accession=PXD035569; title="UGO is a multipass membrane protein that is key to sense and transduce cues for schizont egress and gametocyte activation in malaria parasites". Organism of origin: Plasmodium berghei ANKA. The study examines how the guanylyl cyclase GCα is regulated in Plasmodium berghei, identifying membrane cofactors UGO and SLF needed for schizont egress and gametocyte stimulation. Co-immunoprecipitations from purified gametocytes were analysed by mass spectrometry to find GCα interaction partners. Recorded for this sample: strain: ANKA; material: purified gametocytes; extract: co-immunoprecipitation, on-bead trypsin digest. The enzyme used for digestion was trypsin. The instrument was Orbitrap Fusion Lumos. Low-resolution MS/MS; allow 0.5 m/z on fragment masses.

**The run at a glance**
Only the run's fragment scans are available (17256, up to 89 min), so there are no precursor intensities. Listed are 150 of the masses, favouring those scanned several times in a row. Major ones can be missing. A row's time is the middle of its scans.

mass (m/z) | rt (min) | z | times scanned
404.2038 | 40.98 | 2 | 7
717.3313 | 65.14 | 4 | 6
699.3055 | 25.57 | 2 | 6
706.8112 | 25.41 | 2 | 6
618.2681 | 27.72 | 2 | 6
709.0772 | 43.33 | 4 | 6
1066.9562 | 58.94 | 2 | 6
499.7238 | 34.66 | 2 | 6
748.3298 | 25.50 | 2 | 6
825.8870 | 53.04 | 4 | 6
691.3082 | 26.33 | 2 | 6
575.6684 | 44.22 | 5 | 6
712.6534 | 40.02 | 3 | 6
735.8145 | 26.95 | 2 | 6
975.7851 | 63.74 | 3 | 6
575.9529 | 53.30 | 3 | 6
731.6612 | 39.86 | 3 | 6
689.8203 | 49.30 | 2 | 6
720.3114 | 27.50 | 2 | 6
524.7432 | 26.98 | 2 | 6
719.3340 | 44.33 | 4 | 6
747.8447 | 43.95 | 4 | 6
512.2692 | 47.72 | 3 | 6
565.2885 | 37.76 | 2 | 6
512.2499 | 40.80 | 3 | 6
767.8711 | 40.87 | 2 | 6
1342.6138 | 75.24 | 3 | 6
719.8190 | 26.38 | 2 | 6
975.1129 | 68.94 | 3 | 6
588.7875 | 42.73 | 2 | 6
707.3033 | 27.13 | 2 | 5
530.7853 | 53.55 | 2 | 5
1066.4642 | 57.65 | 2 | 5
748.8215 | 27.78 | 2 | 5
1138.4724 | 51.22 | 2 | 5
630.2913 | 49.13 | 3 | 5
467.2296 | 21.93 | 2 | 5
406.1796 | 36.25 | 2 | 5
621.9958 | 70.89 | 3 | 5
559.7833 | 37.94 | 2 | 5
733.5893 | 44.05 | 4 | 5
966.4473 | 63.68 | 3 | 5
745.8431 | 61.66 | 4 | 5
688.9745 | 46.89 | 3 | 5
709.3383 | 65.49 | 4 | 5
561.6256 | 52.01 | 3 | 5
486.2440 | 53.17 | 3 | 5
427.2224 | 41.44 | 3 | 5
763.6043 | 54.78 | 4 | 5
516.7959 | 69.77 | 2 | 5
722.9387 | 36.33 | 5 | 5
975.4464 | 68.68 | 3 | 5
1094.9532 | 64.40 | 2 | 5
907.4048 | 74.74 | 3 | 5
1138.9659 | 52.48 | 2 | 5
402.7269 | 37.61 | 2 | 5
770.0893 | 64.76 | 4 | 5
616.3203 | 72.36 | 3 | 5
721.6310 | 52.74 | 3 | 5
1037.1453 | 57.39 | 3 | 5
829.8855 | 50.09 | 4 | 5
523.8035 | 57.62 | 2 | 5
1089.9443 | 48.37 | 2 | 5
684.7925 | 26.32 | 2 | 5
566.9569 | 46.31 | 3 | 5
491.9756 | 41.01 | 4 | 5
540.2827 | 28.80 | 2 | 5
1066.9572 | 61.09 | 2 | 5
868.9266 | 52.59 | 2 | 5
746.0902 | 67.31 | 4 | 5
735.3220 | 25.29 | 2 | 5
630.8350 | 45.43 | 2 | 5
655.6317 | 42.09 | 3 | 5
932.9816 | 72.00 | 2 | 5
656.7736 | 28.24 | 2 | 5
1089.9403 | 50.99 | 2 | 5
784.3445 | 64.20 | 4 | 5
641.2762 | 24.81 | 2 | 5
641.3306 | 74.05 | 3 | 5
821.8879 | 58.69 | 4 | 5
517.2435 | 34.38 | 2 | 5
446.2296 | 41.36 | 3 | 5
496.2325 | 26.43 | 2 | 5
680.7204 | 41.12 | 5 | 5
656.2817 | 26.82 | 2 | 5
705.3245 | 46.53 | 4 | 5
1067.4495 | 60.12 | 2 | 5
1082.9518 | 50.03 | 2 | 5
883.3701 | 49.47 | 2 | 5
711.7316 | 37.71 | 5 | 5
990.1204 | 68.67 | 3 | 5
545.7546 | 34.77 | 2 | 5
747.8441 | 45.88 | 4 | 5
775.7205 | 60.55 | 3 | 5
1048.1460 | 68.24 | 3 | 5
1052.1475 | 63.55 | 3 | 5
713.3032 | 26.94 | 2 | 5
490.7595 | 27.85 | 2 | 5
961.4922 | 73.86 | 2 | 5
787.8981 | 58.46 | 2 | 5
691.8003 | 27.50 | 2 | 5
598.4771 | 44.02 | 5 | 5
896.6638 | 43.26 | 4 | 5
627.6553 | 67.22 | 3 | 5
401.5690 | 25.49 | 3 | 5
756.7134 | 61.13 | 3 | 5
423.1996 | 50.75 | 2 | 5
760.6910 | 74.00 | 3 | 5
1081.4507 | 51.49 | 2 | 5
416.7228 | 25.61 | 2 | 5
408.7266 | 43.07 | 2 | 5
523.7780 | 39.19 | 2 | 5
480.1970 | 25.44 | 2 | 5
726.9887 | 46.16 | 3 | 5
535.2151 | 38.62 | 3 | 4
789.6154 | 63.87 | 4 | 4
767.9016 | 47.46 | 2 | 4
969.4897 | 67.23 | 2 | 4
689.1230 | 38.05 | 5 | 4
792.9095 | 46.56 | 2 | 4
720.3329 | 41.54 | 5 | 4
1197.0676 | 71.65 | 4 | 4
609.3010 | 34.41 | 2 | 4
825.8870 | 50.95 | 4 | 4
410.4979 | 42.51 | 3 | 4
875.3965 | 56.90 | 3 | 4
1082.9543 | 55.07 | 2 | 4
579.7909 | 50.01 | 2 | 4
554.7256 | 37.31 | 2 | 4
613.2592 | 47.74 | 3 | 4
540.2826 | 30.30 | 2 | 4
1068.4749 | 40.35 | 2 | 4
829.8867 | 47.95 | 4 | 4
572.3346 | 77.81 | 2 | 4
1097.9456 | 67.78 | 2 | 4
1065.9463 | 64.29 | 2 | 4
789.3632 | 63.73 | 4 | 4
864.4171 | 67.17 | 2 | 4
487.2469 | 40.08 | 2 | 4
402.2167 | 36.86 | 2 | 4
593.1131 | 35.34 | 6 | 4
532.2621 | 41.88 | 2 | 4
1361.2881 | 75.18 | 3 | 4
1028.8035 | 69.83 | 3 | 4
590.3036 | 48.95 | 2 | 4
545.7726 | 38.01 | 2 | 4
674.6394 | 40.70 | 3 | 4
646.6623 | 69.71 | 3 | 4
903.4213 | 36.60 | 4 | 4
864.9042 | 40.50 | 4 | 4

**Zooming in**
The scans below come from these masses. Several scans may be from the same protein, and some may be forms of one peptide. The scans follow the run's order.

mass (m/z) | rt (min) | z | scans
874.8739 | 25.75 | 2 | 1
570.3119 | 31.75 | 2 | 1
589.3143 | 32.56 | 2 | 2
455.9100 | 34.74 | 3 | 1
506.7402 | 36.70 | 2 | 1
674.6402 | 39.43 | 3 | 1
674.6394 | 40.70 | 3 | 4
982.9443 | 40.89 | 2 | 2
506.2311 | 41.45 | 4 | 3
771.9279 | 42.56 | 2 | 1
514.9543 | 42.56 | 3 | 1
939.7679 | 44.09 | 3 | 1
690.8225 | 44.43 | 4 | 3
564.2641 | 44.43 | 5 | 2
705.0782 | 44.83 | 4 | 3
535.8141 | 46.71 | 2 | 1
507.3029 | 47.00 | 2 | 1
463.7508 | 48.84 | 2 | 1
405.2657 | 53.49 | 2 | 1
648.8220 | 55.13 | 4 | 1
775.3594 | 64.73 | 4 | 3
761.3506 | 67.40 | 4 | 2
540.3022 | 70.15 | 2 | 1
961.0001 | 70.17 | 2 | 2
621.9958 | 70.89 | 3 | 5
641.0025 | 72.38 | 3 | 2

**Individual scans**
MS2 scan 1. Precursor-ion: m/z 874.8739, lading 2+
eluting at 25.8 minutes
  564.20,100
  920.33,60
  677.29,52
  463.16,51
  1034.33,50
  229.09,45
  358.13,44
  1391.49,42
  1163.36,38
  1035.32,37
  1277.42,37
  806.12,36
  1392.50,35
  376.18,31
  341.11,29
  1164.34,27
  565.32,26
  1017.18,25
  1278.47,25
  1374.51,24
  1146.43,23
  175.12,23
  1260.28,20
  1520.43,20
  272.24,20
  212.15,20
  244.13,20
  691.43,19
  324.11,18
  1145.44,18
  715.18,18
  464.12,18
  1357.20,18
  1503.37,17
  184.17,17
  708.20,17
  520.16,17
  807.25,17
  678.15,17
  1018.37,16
Peak labels: 175.12: y1 | 212.15: b2-NH3 | 229.09: b2 | 341.11: b3-NH3 | 358.13: b3 | 376.18: y3 | 463.16: y4 | 464.12: y4 iso1 | 564.20: y5 | 565.32: y5 iso1 | 677.29: y6 | 678.15: y6 iso1 | 715.18: b6 | 806.12: y7 | 807.25: y7 iso1 | 920.33: y8 | 1034.33: y9 | 1035.32: y9 iso1 | 1145.44: y10-H2O | 1146.43: y10-NH3 | 1163.36: y10 | 1164.34: y10 iso1 | 1277.42: y11 | 1278.47: y11 iso1 | 1374.51: y12-NH3 | 1391.49: y12 | 1392.50: y12 iso1 | 1520.43: y13
Potential peptides:
1. NNENNENNEITSSNR | 0.99
Source protein: Cleft-like protein 1 (PBANKA_1246600, A0A509AR86)

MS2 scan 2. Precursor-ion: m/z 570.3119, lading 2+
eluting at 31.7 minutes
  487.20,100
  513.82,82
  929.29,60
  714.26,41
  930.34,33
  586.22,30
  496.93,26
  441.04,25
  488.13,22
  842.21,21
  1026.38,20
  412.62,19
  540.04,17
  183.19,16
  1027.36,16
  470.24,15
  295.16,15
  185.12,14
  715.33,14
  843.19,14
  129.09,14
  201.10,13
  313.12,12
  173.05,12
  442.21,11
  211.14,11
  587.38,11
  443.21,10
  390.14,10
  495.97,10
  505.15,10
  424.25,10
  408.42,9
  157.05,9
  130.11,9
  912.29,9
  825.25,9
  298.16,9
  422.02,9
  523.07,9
Peak labels: 157.05: y1-H2O | 211.14: b2 | 298.16: b3 | 390.14: y3 | 487.20: y4 | 488.13: y4 iso1 | 513.82: y9++ | 586.22: y5 | 587.38: y5 iso1 | 714.26: y6 | 715.33: y6 iso1 | 825.25: y7-NH3 | 842.21: y7 | 843.19: y7 iso1 | 912.29: y8-NH3 | 929.29: y8 | 930.34: y8 iso1 | 1026.38: y9 | 1027.36: y9 iso1
Potential peptides:
1. IPSQQVPSQR | 0.99
Source protein: Uncharacterized protein (PBANKA_1200600, A0A509ALD2)

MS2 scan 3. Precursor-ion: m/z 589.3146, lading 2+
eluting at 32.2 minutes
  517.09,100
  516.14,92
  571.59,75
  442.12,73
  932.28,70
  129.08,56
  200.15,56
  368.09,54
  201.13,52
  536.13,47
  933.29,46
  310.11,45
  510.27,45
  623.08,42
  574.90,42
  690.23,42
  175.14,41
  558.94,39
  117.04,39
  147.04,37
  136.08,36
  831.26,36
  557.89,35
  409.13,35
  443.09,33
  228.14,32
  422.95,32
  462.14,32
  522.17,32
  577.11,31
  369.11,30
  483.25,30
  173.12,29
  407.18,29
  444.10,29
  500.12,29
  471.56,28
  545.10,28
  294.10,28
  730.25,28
Peak labels: 117.04: a1 | 136.08: imm. Y | 147.04: y1 | 310.11: y2 | 407.18: y7-H2O++ | 422.95: y3 | 517.09: y9++ | 536.13: y4 | 730.25: y6 | 831.26: y7 | 932.28: y8 | 933.29: y8 iso1
Potential peptides:
1. [+57.0215]-STTTGHIIYK | 0.85
2. something else | 0.15
Source protein: Elongation factor 1-alpha (PBANKA_1133300, A0A077XDU3)

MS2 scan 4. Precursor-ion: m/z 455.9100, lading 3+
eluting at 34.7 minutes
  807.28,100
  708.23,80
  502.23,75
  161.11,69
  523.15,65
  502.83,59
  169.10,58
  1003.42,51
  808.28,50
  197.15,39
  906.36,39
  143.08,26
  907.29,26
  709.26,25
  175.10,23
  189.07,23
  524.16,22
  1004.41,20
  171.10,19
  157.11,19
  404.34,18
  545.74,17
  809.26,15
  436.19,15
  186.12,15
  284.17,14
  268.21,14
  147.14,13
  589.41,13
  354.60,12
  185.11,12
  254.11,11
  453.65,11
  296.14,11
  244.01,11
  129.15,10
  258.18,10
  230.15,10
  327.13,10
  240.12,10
Peak labels: 161.11: a2 | 175.10: y1 | 189.07: b2 | 354.60: y5++ | 404.34: y6++ | 436.19: y3 | 453.65: y7++ | 502.23: y8++ | 523.15: y4 | 524.16: y4 iso1 | 545.74: y9++ | 589.41: y10++ | 708.23: y5 | 709.26: y5 iso1 | 807.28: y6 | 808.28: y6 iso1 | 906.36: y7 | 907.29: y7 iso1 | 1003.42: y8 | 1004.41: y8 iso1
Potential peptides:
1. TSSSPVVK[+57.0215]SFNR | 0.90

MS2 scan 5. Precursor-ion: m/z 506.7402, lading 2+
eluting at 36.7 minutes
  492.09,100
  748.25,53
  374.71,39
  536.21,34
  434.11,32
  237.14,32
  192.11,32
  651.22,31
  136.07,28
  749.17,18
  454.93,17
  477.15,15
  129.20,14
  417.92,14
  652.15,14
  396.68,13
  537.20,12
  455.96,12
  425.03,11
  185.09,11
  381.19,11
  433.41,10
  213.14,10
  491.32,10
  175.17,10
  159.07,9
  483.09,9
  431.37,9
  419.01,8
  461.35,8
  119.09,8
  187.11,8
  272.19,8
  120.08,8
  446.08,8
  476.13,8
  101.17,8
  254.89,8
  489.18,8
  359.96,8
Peak labels: 175.17: y1 | 237.14: a2 | 272.19: y2 | 374.71: y6++ | 477.15: b4 | 536.21: y4 | 537.20: y4 iso1 | 651.22: y5 | 652.15: y5 iso1 | 748.25: y6 | 749.17: y6 iso1
Potential peptides:
1. YTPDYTPR | 0.99
Source protein: Rhoptry-associated protein 1 (PBANKA_1032100, A0A509ALK9)

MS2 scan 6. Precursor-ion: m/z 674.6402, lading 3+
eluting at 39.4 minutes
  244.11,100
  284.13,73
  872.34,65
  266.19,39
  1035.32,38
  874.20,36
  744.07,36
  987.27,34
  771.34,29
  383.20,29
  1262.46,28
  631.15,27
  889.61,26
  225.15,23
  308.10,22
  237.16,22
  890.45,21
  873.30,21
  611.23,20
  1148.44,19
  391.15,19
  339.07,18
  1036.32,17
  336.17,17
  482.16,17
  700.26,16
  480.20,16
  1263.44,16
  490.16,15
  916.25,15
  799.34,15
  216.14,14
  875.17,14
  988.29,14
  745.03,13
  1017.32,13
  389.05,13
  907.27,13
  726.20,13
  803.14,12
Peak labels: 244.11: b2 | 266.19: y2-H2O | 284.13: y2 | 383.20: y3 | 389.05: b3-H2O | 482.16: y4 | 611.23: y5 | 700.26: y11++ | 744.07: y12++ | 771.34: y6 | 799.34: y13-H2O++ | 872.34: y7 | 873.30: y7 iso1 | 874.20: b7 | 875.17: b7 iso1 | 889.61: y14++ | 987.27: b8 | 988.29: b8 iso1 | 1017.32: y8-H2O | 1035.32: y8 | 1036.32: y8 iso1 | 1148.44: y9 | 1262.46: y10 | 1263.44: y10 iso1
Potential peptides:
1. [+57.0215]-ADYESHNLYTC[+57.0215]EVVHK | 0.50
2. AD[+57.0215]YESHNLYTC[+57.0215]EVVHK | 0.20
3. something else | 0.30

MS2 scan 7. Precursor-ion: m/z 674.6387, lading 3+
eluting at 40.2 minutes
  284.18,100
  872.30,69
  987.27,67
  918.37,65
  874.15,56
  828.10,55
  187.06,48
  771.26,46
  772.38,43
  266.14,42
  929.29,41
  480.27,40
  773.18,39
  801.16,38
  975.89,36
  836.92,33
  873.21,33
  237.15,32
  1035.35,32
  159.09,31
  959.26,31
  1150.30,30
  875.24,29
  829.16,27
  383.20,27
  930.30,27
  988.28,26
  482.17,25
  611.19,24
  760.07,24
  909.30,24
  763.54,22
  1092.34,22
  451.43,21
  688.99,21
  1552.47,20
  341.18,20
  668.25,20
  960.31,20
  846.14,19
Peak labels: nothing assigned
Potential peptides: unassigned

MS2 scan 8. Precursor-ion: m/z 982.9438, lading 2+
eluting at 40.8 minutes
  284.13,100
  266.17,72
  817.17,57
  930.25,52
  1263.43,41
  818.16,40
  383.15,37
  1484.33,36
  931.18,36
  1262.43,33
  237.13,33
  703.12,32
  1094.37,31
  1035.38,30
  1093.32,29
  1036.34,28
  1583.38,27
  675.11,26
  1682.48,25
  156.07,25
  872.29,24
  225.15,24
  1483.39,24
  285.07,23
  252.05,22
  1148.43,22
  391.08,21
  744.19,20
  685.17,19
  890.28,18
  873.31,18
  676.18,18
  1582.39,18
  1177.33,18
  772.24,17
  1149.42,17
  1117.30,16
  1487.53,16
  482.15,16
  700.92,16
Peak labels: 266.17: y2-H2O | 284.13: y2 | 383.15: y3 | 482.15: y4 | 675.11: a6 | 685.17: b6-H2O | 703.12: b6 | 744.19: y12++ | 817.17: b7 | 872.29: y7 | 890.28: y14++ | 930.25: b8 | 931.18: b8 iso1 | 1035.38: y8 | 1093.32: b9 | 1148.43: y9 | 1149.42: y9 iso1 | 1177.33: b10-NH3 | 1262.43: y10 | 1483.39: b12 | 1582.39: b13
Potential peptides:
1. ADYESHNLYTC[+57.0215]EVVHK | 0.99

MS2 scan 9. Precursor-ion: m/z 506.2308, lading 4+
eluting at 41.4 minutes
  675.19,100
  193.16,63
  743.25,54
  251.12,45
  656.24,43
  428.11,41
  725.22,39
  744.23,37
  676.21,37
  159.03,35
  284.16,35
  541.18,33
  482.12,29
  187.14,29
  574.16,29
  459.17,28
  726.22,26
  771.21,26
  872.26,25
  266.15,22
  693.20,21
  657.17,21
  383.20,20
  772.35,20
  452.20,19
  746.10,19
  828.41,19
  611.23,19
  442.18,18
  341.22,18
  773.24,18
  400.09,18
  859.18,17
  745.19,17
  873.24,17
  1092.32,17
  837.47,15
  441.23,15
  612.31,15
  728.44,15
Peak labels: nothing assigned
Potential peptides: no peptide assigned

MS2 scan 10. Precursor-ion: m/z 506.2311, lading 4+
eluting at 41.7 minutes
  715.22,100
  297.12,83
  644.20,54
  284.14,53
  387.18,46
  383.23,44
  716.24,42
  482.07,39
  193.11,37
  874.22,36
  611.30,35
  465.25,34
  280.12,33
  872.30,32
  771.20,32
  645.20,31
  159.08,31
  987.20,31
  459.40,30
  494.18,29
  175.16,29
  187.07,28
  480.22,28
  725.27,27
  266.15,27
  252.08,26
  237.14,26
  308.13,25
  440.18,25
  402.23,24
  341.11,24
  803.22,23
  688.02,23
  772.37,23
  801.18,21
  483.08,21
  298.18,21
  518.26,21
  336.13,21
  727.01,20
Against scan 8, this peptide measures about 57.02 Da heavier. The peaks in common include that scan's y2, y3, y4 and y7. Moved by the same mass: scan 8's b7 to 874.22, b8 to 987.20.
Peak labels: 159.08: a2 | 187.07: b2 | 266.15: y2-H2O | 284.14: y2 | 383.23: y3 | 482.07: y4 | 494.18: b8++ | 518.26: y8++ | 611.30: y5 | 771.20: y6 | 872.30: y7 | 874.22: b7 | 987.20: b8
Potential peptides:
1. ADYESH[+57.0215]NLYTC[+57.0215]EVVHK | 0.55
2. ADYE[+57.0215]SHNLYTC[+57.0215]EVVHK | 0.10
3. something else | 0.35

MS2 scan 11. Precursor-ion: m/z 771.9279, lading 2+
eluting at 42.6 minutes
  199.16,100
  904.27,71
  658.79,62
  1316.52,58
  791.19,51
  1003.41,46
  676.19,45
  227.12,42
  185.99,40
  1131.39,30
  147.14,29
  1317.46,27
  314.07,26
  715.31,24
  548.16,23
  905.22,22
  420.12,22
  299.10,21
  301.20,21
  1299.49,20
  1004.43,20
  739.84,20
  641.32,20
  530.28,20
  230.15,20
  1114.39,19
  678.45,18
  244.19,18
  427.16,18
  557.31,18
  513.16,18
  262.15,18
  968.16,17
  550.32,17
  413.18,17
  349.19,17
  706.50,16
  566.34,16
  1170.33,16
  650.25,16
Peak labels: 147.14: y1 | 199.16: a2 | 227.12: b2 | 262.15: y2 | 349.19: y3 | 420.12: y4 | 548.16: y5 | 557.31: y10-H2O++ | 566.34: y10++ | 641.32: b12++ | 658.79: y12++ | 676.19: y6 | 715.31: y13++ | 791.19: y7 | 904.27: y8 | 905.22: y8 iso1 | 1003.41: y9 | 1004.43: y9 iso1 | 1114.39: y10-NH3 | 1131.39: y10 | 1299.49: y12-NH3 | 1316.52: y12 | 1317.46: y12 iso1
Potential peptides:
1. IIGQQVLDKQASDK | 0.99
Source protein: Uncharacterized protein (PBANKA_1200600, A0A509ALD2)

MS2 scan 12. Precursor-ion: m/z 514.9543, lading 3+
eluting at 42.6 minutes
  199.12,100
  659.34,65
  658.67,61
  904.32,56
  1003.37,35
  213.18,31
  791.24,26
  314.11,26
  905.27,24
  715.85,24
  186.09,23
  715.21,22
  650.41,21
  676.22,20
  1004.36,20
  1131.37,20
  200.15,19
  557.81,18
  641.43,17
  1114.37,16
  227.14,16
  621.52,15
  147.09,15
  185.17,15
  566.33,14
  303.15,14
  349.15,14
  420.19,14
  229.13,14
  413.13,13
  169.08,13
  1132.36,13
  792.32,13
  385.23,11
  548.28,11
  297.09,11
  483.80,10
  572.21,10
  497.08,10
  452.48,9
Same neutral mass as scan 11, in a different charge state and at about the same time. Recurring here: scan 11's y4, y5, y6, y7, y8, y9, y10 and y10++.
Peak labels: 147.09: y1 | 199.12: a2 | 227.14: b2 | 349.15: y3 | 420.19: y4 | 452.48: y8++ | 548.28: y5 | 566.33: y10++ | 641.43: b12++ | 659.34: y12++ | 676.22: y6 | 715.85: y13++ | 791.24: y7 | 792.32: y7 iso1 | 904.32: y8 | 905.27: y8 iso1 | 1003.37: y9 | 1004.36: y9 iso1 | 1131.37: y10 | 1132.36: y10 iso1
Potential peptides:
1. IIGQQVLDKQASDK | 0.99
Source protein: Uncharacterized protein (PBANKA_1200600, A0A509ALD2)

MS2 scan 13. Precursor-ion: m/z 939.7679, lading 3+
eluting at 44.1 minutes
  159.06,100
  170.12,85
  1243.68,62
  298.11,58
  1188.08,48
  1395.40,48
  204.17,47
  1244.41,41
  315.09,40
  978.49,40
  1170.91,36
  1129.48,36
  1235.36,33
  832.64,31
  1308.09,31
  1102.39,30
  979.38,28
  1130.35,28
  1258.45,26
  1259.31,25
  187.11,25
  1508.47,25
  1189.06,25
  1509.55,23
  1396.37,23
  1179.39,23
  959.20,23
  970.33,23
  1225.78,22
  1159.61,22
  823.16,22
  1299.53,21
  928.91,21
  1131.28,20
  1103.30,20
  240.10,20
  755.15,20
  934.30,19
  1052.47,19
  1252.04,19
Peak labels: 159.06: imm. W | 315.09: b2 | 755.15: y12++ | 959.20: y7 | 978.49: y16++ | 1052.47: y17++ | 1102.39: y18++ | 1129.48: y9 | 1130.35: y9 iso1 | 1159.61: y19++ | 1179.39: y20-NH3++ or y20-H2O++ | 1188.08: y20++ | 1252.04: y21++ | 1258.45: y10 | 1259.31: y10 iso1 | 1395.40: y11 | 1396.37: y11 iso1 | 1508.47: y12 | 1509.55: y12 iso1
Potential peptides:
1. WQQGNTFTC[+57.0215]SVLHEGLHNHH[+57.0215]TEK | 0.20
2. WQQGNTFTC[+57.0215]SVLHEGLHNH[+57.0215]HTEK | 0.20
3. WQQGNTFTC[+57.0215]SVLHEGLH[+57.0215]NHHTEK | 0.15
4. WQQGNTFTC[+57.0215]SVLHEGLHNHHTE[+57.0215]K | 0.10
5. something else | 0.35

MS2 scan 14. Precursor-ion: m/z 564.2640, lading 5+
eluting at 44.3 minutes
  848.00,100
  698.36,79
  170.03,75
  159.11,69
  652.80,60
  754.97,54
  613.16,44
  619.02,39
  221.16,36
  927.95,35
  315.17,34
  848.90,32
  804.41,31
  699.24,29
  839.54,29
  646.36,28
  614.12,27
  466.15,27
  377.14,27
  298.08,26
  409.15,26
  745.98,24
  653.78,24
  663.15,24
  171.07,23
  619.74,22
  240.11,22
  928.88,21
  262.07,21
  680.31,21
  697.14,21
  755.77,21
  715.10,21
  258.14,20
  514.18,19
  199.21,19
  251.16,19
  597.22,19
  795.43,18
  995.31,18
Peak labels: 159.11: imm. W | 298.08: b2-NH3 | 315.17: b2 | 377.14: y3 | 466.15: y11+++ | 514.18: y4 | 597.22: b5-NH3 | 619.02: y15+++ | 646.36: b11-H2O++ | 652.80: y16+++ | 697.14: b6-H2O | 698.36: y11++ | 715.10: b6 | 745.98: y12-H2O++ | 754.97: y12++ | 795.43: y13-H2O++ | 804.41: y13++ | 848.00: y14++ | 927.95: y15++
Potential peptides:
1. WQQGNTFTC[+57.0215]SVLHEGLHNH[+57.0215]HTEK | 0.20
2. WQQGNTFTC[+57.0215]SVLHEGLH[+57.0215]NHHTEK | 0.15
3. WQQGNTFTC[+57.0215]SVLH[+57.0215]EGLHNHHTEK | 0.15
4. WQQGNTFTC[+57.0215]SVLHEGLHNHH[+57.0215]TEK | 0.10
5. something else | 0.40

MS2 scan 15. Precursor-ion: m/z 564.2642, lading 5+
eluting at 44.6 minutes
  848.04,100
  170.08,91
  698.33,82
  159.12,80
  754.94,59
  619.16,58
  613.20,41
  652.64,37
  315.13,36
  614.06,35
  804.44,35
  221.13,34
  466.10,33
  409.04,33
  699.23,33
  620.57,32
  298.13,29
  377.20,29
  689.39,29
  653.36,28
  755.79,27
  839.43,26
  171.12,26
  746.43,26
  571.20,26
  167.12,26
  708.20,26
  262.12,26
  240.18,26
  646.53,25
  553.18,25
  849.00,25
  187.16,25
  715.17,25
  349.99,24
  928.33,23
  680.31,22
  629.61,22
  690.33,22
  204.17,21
Peak labels: nothing assigned
Potential peptides: unidentified

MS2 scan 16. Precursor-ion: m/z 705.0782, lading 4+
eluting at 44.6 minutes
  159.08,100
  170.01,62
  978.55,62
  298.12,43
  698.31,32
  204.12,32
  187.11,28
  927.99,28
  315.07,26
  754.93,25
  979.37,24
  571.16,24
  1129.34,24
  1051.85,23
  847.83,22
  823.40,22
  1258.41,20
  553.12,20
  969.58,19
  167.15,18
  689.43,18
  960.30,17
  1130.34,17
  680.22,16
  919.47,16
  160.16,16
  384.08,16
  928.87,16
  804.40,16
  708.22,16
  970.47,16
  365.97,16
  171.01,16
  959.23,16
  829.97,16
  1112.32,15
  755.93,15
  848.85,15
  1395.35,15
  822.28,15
Peak labels: 159.08: imm. W | 298.12: b2-NH3 | 315.07: b2 | 553.12: y4-H2O | 571.16: y4 | 689.43: y11-H2O++ | 698.31: y11++ | 708.22: y5 | 754.93: y12++ | 804.40: y13++ | 822.28: y6 | 847.83: y14++ | 927.99: y15++ | 959.23: y7 | 969.58: y16-H2O++ | 978.55: y16++ | 1051.85: y17++ | 1112.32: y9-NH3 | 1129.34: y9 | 1130.34: y9 iso1 | 1258.41: y10 | 1395.35: y11
Potential peptides:
1. WQQGNTFTC[+57.0215]SVLHEGLHNHH[+57.0215]TEK | 0.30
2. WQQGNTFTC[+57.0215]SVLHEGLHNHHTEK[+57.0215] | 0.20
3. WQQGNTFTC[+57.0215]SVLHEGLHNHHTE[+57.0215]K | 0.15
4. WQQGNTFTC[+57.0215]SVLHEGLHNH[+57.0215]HTEK | 0.05
5. something else | 0.30

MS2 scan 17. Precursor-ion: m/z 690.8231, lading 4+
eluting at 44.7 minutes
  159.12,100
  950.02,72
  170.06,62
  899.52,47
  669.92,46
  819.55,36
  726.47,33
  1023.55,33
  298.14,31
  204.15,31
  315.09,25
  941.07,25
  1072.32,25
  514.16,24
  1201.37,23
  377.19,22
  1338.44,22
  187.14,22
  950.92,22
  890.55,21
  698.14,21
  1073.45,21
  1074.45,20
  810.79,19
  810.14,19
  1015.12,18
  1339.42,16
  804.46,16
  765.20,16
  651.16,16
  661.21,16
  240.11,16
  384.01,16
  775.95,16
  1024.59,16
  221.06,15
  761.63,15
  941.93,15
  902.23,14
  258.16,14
Peak labels: 159.12: imm. W | 315.09: b2 | 377.19: y3 | 514.16: y4 | 651.16: y5 | 661.21: y11-NH3++ or y11-H2O++ | 669.92: y11++ | 698.14: b6-NH3 or b18-H2O+++ | 726.47: y12++ | 765.20: y6 | 775.95: y13++ | 819.55: y14++ | 899.52: y15++ | 902.23: y7 | 950.02: y16++ | 1023.55: y17++ | 1072.32: y9 | 1073.45: y9 iso1 | 1201.37: y10 | 1338.44: y11 | 1339.42: y11 iso1
Potential peptides:
1. WQQGNTFTC[+57.0215]SVLHEGLHNHHTEK | 0.99

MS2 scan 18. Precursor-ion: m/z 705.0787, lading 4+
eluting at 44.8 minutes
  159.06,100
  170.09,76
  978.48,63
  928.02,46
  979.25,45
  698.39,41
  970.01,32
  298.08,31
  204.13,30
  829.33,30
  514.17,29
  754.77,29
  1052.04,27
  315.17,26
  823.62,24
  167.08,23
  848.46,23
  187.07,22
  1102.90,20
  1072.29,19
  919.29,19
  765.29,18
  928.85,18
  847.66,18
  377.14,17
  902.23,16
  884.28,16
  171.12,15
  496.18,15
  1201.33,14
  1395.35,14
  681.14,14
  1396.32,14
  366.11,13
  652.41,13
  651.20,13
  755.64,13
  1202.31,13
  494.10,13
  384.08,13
Against scan 17, the neutral mass is about 57.02 Da heavier. The peaks in common include scan 17's b2, y3, y4, y5 and y6. Shifted by that mass, divided by the ion's charge: that scan's y11++ to 698.39, y12++ to 754.77, y15++ to 928.02, y16++ to 978.48, y17++ to 1052.04.
Peak labels: 159.06: imm. W | 298.08: b2-NH3 | 315.17: b2 | 377.14: y3 | 496.18: y4-H2O | 514.17: y4 | 651.20: y5 | 698.39: y11++ | 754.77: y12++ | 765.29: y6 | 884.28: y7-H2O | 902.23: y7 or b15++ | 928.02: y15++ | 978.48: y16++ | 1052.04: y17++ | 1102.90: y18++
Potential peptides:
1. WQQGNTFTC[+57.0215]SVLH[+57.0215]EGLHNHHTEK | 0.60
2. WQQGNTFTC[+57.0215]SVLHE[+57.0215]GLHNHHTEK | 0.10
3. something else | 0.30

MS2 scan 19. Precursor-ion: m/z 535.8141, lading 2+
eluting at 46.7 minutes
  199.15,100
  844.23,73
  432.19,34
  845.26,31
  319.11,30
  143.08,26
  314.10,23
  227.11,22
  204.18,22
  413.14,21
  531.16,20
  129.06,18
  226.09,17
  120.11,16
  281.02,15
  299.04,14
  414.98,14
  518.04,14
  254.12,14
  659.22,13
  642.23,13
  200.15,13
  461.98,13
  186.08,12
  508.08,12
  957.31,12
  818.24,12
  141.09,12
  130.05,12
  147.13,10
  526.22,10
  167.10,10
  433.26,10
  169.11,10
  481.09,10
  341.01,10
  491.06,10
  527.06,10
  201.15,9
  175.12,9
Peak labels: 129.06: y1-H2O | 147.13: y1 | 199.15: a2 | 227.11: b2 | 319.11: y2 | 432.19: y3 | 433.26: y3 iso1 | 531.16: y4 | 642.23: y5-NH3 | 659.22: y5 | 844.23: y7 | 845.26: y7 iso1 | 957.31: y8
Potential peptides:
1. ILGQQVLD[+57.0215]K | 0.35
2. IIGQQVLD[+57.0215]K | 0.35
3. something else | 0.30
Source protein: Uncharacterized protein (PBANKA_1200600, A0A509ALD2), if the peptide is right

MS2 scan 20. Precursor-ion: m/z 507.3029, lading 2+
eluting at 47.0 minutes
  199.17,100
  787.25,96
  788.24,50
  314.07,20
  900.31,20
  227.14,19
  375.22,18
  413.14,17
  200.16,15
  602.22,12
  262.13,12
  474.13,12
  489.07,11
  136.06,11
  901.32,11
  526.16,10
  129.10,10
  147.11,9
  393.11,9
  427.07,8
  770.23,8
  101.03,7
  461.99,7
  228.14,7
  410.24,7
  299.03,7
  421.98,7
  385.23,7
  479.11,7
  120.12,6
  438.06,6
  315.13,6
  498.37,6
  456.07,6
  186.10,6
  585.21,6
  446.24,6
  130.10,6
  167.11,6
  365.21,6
Peak labels: 129.10: y1-H2O | 147.11: y1 | 199.17: a2 | 227.14: b2 | 262.13: y2 | 375.22: y3 | 456.07: y4-H2O | 474.13: y4 | 498.37: precursor-H2O++ | 585.21: y5-NH3 | 602.22: y5 | 770.23: y7-NH3 | 787.25: y7 | 788.24: y7 iso1 | 900.31: y8 | 901.32: y8 iso1
Potential peptides:
1. ILGQQVLDK | 0.50
2. IIGQQVLDK | 0.50
Source protein: Uncharacterized protein (PBANKA_1200600, A0A509ALD2)

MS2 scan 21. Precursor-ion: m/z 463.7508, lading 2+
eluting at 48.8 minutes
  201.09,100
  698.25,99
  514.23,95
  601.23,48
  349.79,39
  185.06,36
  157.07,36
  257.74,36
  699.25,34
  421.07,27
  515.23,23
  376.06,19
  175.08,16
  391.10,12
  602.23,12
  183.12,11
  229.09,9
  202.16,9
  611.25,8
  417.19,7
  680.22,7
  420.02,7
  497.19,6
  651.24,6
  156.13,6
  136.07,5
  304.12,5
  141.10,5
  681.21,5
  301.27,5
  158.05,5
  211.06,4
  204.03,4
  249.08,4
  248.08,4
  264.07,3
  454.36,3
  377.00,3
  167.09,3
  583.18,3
Peak labels: 157.07: y1-H2O | 175.08: y1 | 201.09: a2 | 211.06: b2-H2O | 229.09: b2 | 257.74: y4++ | 301.27: y5++ | 304.12: y2 | 349.79: y6++ | 417.19: y3 | 497.19: y4-NH3 | 514.23: y4 | 515.23: y4 iso1 | 583.18: y5-H2O | 601.23: y5 | 602.23: y5 iso1 | 698.25: y6 | 699.25: y6 iso1
Potential peptides:
1. DLPSPIER | 0.95

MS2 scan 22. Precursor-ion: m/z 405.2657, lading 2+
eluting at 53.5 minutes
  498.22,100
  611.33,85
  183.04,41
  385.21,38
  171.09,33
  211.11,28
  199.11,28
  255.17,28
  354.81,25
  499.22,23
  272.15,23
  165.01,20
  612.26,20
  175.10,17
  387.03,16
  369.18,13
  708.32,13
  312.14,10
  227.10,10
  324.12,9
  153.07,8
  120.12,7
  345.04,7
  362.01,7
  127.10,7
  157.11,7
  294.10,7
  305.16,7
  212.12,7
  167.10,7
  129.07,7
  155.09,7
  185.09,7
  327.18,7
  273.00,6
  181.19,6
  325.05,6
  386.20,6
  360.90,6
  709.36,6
Peak labels: 157.11: y1-H2O | 171.09: a2 | 175.10: y1 | 181.19: b2-H2O | 199.11: b2 | 255.17: y2-NH3 | 272.15: y2 | 294.10: b3-H2O | 312.14: b3 | 354.81: y6++ | 385.21: y3 | 386.20: y3 iso1 | 498.22: y4 | 499.22: y4 iso1 | 611.33: y5 | 612.26: y5 iso1 | 708.32: y6 | 709.36: y6 iso1
Potential peptides:
1. TPLIIPR | 0.99
Source protein: Small exported protein (PBANKA_0524800, A0A509AGP1)

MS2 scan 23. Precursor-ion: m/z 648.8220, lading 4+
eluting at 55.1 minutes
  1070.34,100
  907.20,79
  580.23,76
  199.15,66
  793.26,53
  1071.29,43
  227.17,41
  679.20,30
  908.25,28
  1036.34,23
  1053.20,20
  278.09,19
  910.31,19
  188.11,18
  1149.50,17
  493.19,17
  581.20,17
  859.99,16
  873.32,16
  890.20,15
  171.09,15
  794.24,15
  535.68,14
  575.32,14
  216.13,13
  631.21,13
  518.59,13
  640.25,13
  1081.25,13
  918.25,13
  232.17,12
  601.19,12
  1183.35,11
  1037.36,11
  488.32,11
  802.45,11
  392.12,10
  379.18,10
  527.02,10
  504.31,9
Peak labels: 216.13: b2 | 392.12: b4-H2O | 488.32: y4 | 493.19: b5-H2O | 518.59: y8++ | 575.32: y9++ | 601.19: y5 | 793.26: y20+++ or y13-H2O++ | 802.45: y13++ | 859.99: y14++ | 873.32: y7 | 910.31: y15++ | 1036.34: y8 | 1037.36: y8 iso1 | 1053.20: b18++ | 1149.50: y9
Potential peptides:
1. NTPPTM[+15.9949]DTDGSYFLYSK[+57.0215]LNVKK | 0.35
2. something else | 0.65

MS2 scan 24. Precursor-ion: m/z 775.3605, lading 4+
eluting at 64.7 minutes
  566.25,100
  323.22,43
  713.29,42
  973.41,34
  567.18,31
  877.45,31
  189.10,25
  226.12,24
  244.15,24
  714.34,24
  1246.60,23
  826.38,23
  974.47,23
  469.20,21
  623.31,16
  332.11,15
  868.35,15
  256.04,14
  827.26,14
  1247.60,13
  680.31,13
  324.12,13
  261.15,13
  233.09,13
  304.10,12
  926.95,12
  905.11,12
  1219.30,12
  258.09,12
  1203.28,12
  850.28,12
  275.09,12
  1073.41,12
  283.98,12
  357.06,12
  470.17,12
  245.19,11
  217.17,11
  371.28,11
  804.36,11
Peak labels: 244.15: y2 | 275.09: b2 | 304.10: a3 | 332.11: b3 | 357.06: y6++ | 469.20: y4 | 566.25: y5 | 567.18: y5 iso1 | 713.29: y6 | 714.34: y6 iso1 | 826.38: y7 | 827.26: y7 iso1 | 868.35: b15-H2O++ | 877.45: b15++ | 926.95: b16++ | 973.41: y8 | 974.47: y8 iso1 | 1219.30: b10 | 1246.60: y11 | 1247.60: y11 iso1
Potential peptides:
1. NC[+57.0215]GGD[+57.0215]C[+57.0215]KPC[+57.0215]IC[+57.0215]TGSEVSSVFIFPPKPK | 0.15
2. NC[+57.0215]GGDC[+57.0215]K[+57.0215]PC[+57.0215]IC[+57.0215]TGSEVSSVFIFPPKPK | 0.10
3. NC[+57.0215]GGDC[+57.0215]KPC[+57.0215]IC[+57.0215]TGSE[+57.0215]VSSVFIFPPKPK | 0.10
4. something else | 0.65

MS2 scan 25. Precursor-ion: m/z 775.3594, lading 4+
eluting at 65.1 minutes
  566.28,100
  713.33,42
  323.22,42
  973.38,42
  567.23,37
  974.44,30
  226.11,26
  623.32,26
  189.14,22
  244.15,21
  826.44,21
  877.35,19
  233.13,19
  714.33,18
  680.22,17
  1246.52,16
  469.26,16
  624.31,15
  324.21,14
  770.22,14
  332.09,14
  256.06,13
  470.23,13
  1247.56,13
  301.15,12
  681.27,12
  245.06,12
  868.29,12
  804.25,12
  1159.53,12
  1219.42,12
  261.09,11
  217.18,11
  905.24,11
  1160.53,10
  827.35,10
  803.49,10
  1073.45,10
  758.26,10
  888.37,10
Peak labels: 226.11: y2-H2O | 244.15: y2 | 332.09: b2 | 469.26: y4 | 566.28: y5 | 567.23: y5 iso1 | 713.33: y6 | 714.33: y6 iso1 | 804.25: b14-NH3++ or b14-H2O++ | 826.44: y7 | 827.35: y7 iso1 | 868.29: b15-H2O++ | 877.35: b15++ | 973.38: y8 | 974.44: y8 iso1 | 1159.53: y10 | 1160.53: y10 iso1 | 1219.42: b10 | 1246.52: y11 | 1247.56: y11 iso1
Potential peptides:
1. [+57.0215]-NC[+57.0215]GGDC[+57.0215]KPC[+57.0215]IC[+57.0215]TGSEVSSVFIFPPKPK | 0.30
2. something else | 0.70

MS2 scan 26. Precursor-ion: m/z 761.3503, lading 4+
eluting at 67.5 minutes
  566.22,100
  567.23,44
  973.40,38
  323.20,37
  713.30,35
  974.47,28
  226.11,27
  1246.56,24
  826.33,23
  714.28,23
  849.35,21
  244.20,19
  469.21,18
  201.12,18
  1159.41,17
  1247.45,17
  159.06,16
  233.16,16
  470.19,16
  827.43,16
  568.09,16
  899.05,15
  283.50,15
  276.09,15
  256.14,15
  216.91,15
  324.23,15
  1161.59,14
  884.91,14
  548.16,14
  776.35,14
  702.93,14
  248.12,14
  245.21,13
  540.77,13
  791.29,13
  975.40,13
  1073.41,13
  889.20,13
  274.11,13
Peak labels: 244.20: y2 | 276.09: b2 | 283.50: y5++ | 469.21: y4 | 548.16: y5-H2O | 566.22: y5 | 567.23: y5 iso1 | 713.30: y6 | 826.33: y7 | 827.43: y7 iso1 | 849.35: b15++ | 899.05: b16++ | 973.40: y8 | 974.47: y8 iso1 | 1159.41: y10 | 1246.56: y11 | 1247.45: y11 iso1
Potential peptides:
1. N[+0.9840]C[+57.0215]GGDC[+57.0215]KPC[+57.0215]IC[+57.0215]TGSEVSSVFIFPPKPK | 0.90

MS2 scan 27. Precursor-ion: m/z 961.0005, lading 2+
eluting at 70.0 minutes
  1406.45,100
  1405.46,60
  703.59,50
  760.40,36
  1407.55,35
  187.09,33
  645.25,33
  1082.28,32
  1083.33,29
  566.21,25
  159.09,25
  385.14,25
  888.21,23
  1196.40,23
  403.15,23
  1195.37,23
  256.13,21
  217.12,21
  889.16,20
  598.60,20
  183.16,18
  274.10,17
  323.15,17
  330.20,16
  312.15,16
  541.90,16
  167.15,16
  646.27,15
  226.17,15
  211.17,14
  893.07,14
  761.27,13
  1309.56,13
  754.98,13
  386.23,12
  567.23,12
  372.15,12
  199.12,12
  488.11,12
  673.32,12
Peak labels: 187.09: b2 | 256.13: b3-H2O | 274.10: b3 | 385.14: b4-H2O | 403.15: b4 | 488.11: a5 | 541.90: y8++ | 598.60: y9++ | 645.25: y5 | 646.27: y5 iso1 | 703.59: y11++ | 760.40: y6 | 761.27: y6 iso1 | 888.21: y7 | 1082.28: y8 | 1195.37: y9 | 1405.46: y11
Potential peptides:
1. SVSELPILH[+57.0215]QDWLNGR | 0.90

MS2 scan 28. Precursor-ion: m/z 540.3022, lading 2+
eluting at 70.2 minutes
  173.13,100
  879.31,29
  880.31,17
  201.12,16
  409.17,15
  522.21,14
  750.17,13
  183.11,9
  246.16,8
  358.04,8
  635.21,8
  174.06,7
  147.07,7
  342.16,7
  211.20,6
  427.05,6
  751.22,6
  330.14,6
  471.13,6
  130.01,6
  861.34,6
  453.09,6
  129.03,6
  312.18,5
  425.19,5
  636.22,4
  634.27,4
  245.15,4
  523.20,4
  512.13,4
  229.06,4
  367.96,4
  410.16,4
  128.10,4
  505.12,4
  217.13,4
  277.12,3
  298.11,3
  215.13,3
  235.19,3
Peak labels: 129.03: y1-H2O | 130.01: y1-NH3 | 147.07: y1 | 173.13: a2 | 183.11: b2-H2O | 201.12: b2 | 229.06: y2-NH3 | 246.16: y2 | 312.18: b3-H2O | 330.14: b3 | 409.17: y3 | 410.16: y3 iso1 | 427.05: b4-H2O | 522.21: y4 | 523.20: y4 iso1 | 750.17: y6 | 751.22: y6 iso1 | 861.34: y7-H2O | 879.31: y7 | 880.31: y7 iso1
Potential peptides:
1. SLEDLLYVK | 0.99
Source protein: V-type proton ATPase subunit (PBANKA_1328100, A0A509AWV7)

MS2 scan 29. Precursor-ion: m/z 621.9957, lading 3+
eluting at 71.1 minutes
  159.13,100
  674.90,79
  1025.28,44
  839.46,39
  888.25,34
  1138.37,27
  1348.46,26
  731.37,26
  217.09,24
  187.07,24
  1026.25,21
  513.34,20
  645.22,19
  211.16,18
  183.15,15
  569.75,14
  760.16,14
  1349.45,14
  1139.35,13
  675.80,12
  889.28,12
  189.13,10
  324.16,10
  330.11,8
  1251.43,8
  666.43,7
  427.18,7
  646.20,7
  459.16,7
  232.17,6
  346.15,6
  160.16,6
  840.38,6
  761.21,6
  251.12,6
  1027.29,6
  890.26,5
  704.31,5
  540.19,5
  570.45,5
Against scan 27, the neutral mass is about 57.02 Da lighter. The peaks in common include that scan's b2, y5, y6 and y7. Moved by the same mass, divided by the ion's charge: scan 27's y8 to 1025.28, y8++ to 513.34, y9 to 1138.37, y9++ to 569.75, y11 to 1348.46.
Peak labels: 187.07: b2 | 346.15: y3 | 459.16: y4 | 513.34: y8++ | 569.75: y9++ | 645.22: y5 | 646.20: y5 iso1 | 674.90: y11++ | 731.37: y12++ | 760.16: y6 | 761.21: y6 iso1 | 839.46: y14++ | 888.25: y7 | 889.28: y7 iso1 | 1025.28: y8 | 1026.25: y8 iso1 | 1138.37: y9 | 1139.35: y9 iso1 | 1251.43: y10 | 1348.46: y11 | 1349.45: y11 iso1
Potential peptides:
1. SVSELPILHQDWLNGR | 0.99

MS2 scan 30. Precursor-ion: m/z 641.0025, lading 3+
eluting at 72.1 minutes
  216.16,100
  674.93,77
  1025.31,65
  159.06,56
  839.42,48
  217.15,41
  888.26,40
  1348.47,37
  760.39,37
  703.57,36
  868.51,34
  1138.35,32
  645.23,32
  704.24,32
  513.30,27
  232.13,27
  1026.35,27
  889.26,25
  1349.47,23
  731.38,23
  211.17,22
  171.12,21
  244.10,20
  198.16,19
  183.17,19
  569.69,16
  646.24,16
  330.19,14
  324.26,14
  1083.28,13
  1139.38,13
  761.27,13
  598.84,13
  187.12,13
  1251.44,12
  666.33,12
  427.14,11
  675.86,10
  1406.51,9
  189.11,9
Same neutral mass as scan 27, at another charge, but 2 min later. A modification may sit on another residue here, which would move the fragments between the two sites. The peaks in common include scan 27's y5, y6 and y7.
Peak labels: 159.06: imm. W | 216.16: a2 | 232.13: y2 | 244.10: b2 | 513.30: y8++ | 569.69: y9++ | 645.23: y5 | 646.24: y5 iso1 | 666.33: y11-NH3++ or y11-H2O++ | 674.93: y11++ | 731.38: y12++ | 760.39: y6 | 761.27: y6 iso1 | 839.42: y14++ | 888.26: y7 | 889.26: y7 iso1 | 1025.31: y8 | 1026.35: y8 iso1 | 1138.35: y9 | 1139.38: y9 iso1 | 1251.44: y10 | 1348.47: y11 | 1349.47: y11 iso1
Potential peptides:
1. [+57.0215]-SVSELPILHQDWLNGR | 0.65
2. something else | 0.35

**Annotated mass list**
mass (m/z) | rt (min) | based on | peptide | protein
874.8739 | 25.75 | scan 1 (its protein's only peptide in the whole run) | NNENNENNEITSSNR | Cleft-like protein 1 (A0A509AR86) (rests on one peptide)
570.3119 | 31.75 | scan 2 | IPSQQVPSQR | Uncharacterized protein (A0A509ALD2)
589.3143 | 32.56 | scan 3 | [+57.0215]-STTTGHIIYK | Elongation factor 1-alpha (A0A077XDU3)
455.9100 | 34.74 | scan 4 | TSSSPVVK[+57.0215]SFNR | -
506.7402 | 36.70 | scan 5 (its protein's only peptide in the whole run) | YTPDYTPR | Rhoptry-associated protein 1 (A0A509ALK9) (rests on one peptide)
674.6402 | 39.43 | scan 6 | [+57.0215]-ADYESHNLYTC[+57.0215]EVVHK (uncertain) | -
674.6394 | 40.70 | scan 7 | unlabelled | -
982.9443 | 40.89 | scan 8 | ADYESHNLYTC[+57.0215]EVVHK | -
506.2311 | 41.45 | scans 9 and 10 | ADYESH[+57.0215]NLYTC[+57.0215]EVVHK (uncertain) | -
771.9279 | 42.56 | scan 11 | IIGQQVLDKQASDK | Uncharacterized protein (A0A509ALD2)
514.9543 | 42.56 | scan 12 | IIGQQVLDKQASDK | Uncharacterized protein (A0A509ALD2)
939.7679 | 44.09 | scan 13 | WQQGNTFTC[+57.0215]SVLHEGLHNHH[+57.0215]TEK (only a guess) | -
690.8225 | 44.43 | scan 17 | WQQGNTFTC[+57.0215]SVLHEGLHNHHTEK | -
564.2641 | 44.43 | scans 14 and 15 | WQQGNTFTC[+57.0215]SVLHEGLHNH[+57.0215]HTEK (only a guess) | -
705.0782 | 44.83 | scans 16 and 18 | WQQGNTFTC[+57.0215]SVLH[+57.0215]EGLHNHHTEK (uncertain) | -
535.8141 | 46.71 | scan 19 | ILGQQVLD[+57.0215]K (only a guess) | Uncharacterized protein (A0A509ALD2), if the peptide is right
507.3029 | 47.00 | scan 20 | ILGQQVLDK (I or L uncertain) | Uncharacterized protein (A0A509ALD2)
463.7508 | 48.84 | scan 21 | DLPSPIER | -
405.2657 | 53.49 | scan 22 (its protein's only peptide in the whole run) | TPLIIPR | Small exported protein (A0A509AGP1) (rests on one peptide)
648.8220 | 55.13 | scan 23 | NTPPTM[+15.9949]DTDGSYFLYSK[+57.0215]LNVKK (only a guess) | -
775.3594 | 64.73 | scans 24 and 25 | [+57.0215]-NC[+57.0215]GGDC[+57.0215]KPC[+57.0215]IC[+57.0215]TGSEVSSVFIFPPKPK (only a guess) | -
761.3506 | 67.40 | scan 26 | N[+0.9840]C[+57.0215]GGDC[+57.0215]KPC[+57.0215]IC[+57.0215]TGSEVSSVFIFPPKPK | -
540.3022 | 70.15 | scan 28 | SLEDLLYVK | V-type proton ATPase subunit (A0A509AWV7)
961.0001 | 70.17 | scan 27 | SVSELPILH[+57.0215]QDWLNGR | -
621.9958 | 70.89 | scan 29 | SVSELPILHQDWLNGR | -
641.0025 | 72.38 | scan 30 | [+57.0215]-SVSELPILHQDWLNGR (uncertain) | -

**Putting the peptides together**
- Scans 2, 11, 12 and 20: 3 peptides of Uncharacterized protein (PBANKA_1200600, A0A509ALD2). These scans cover residues 766-774, 796-809 and 836-845 of its 2206 residues. Scan 19 may belong here too.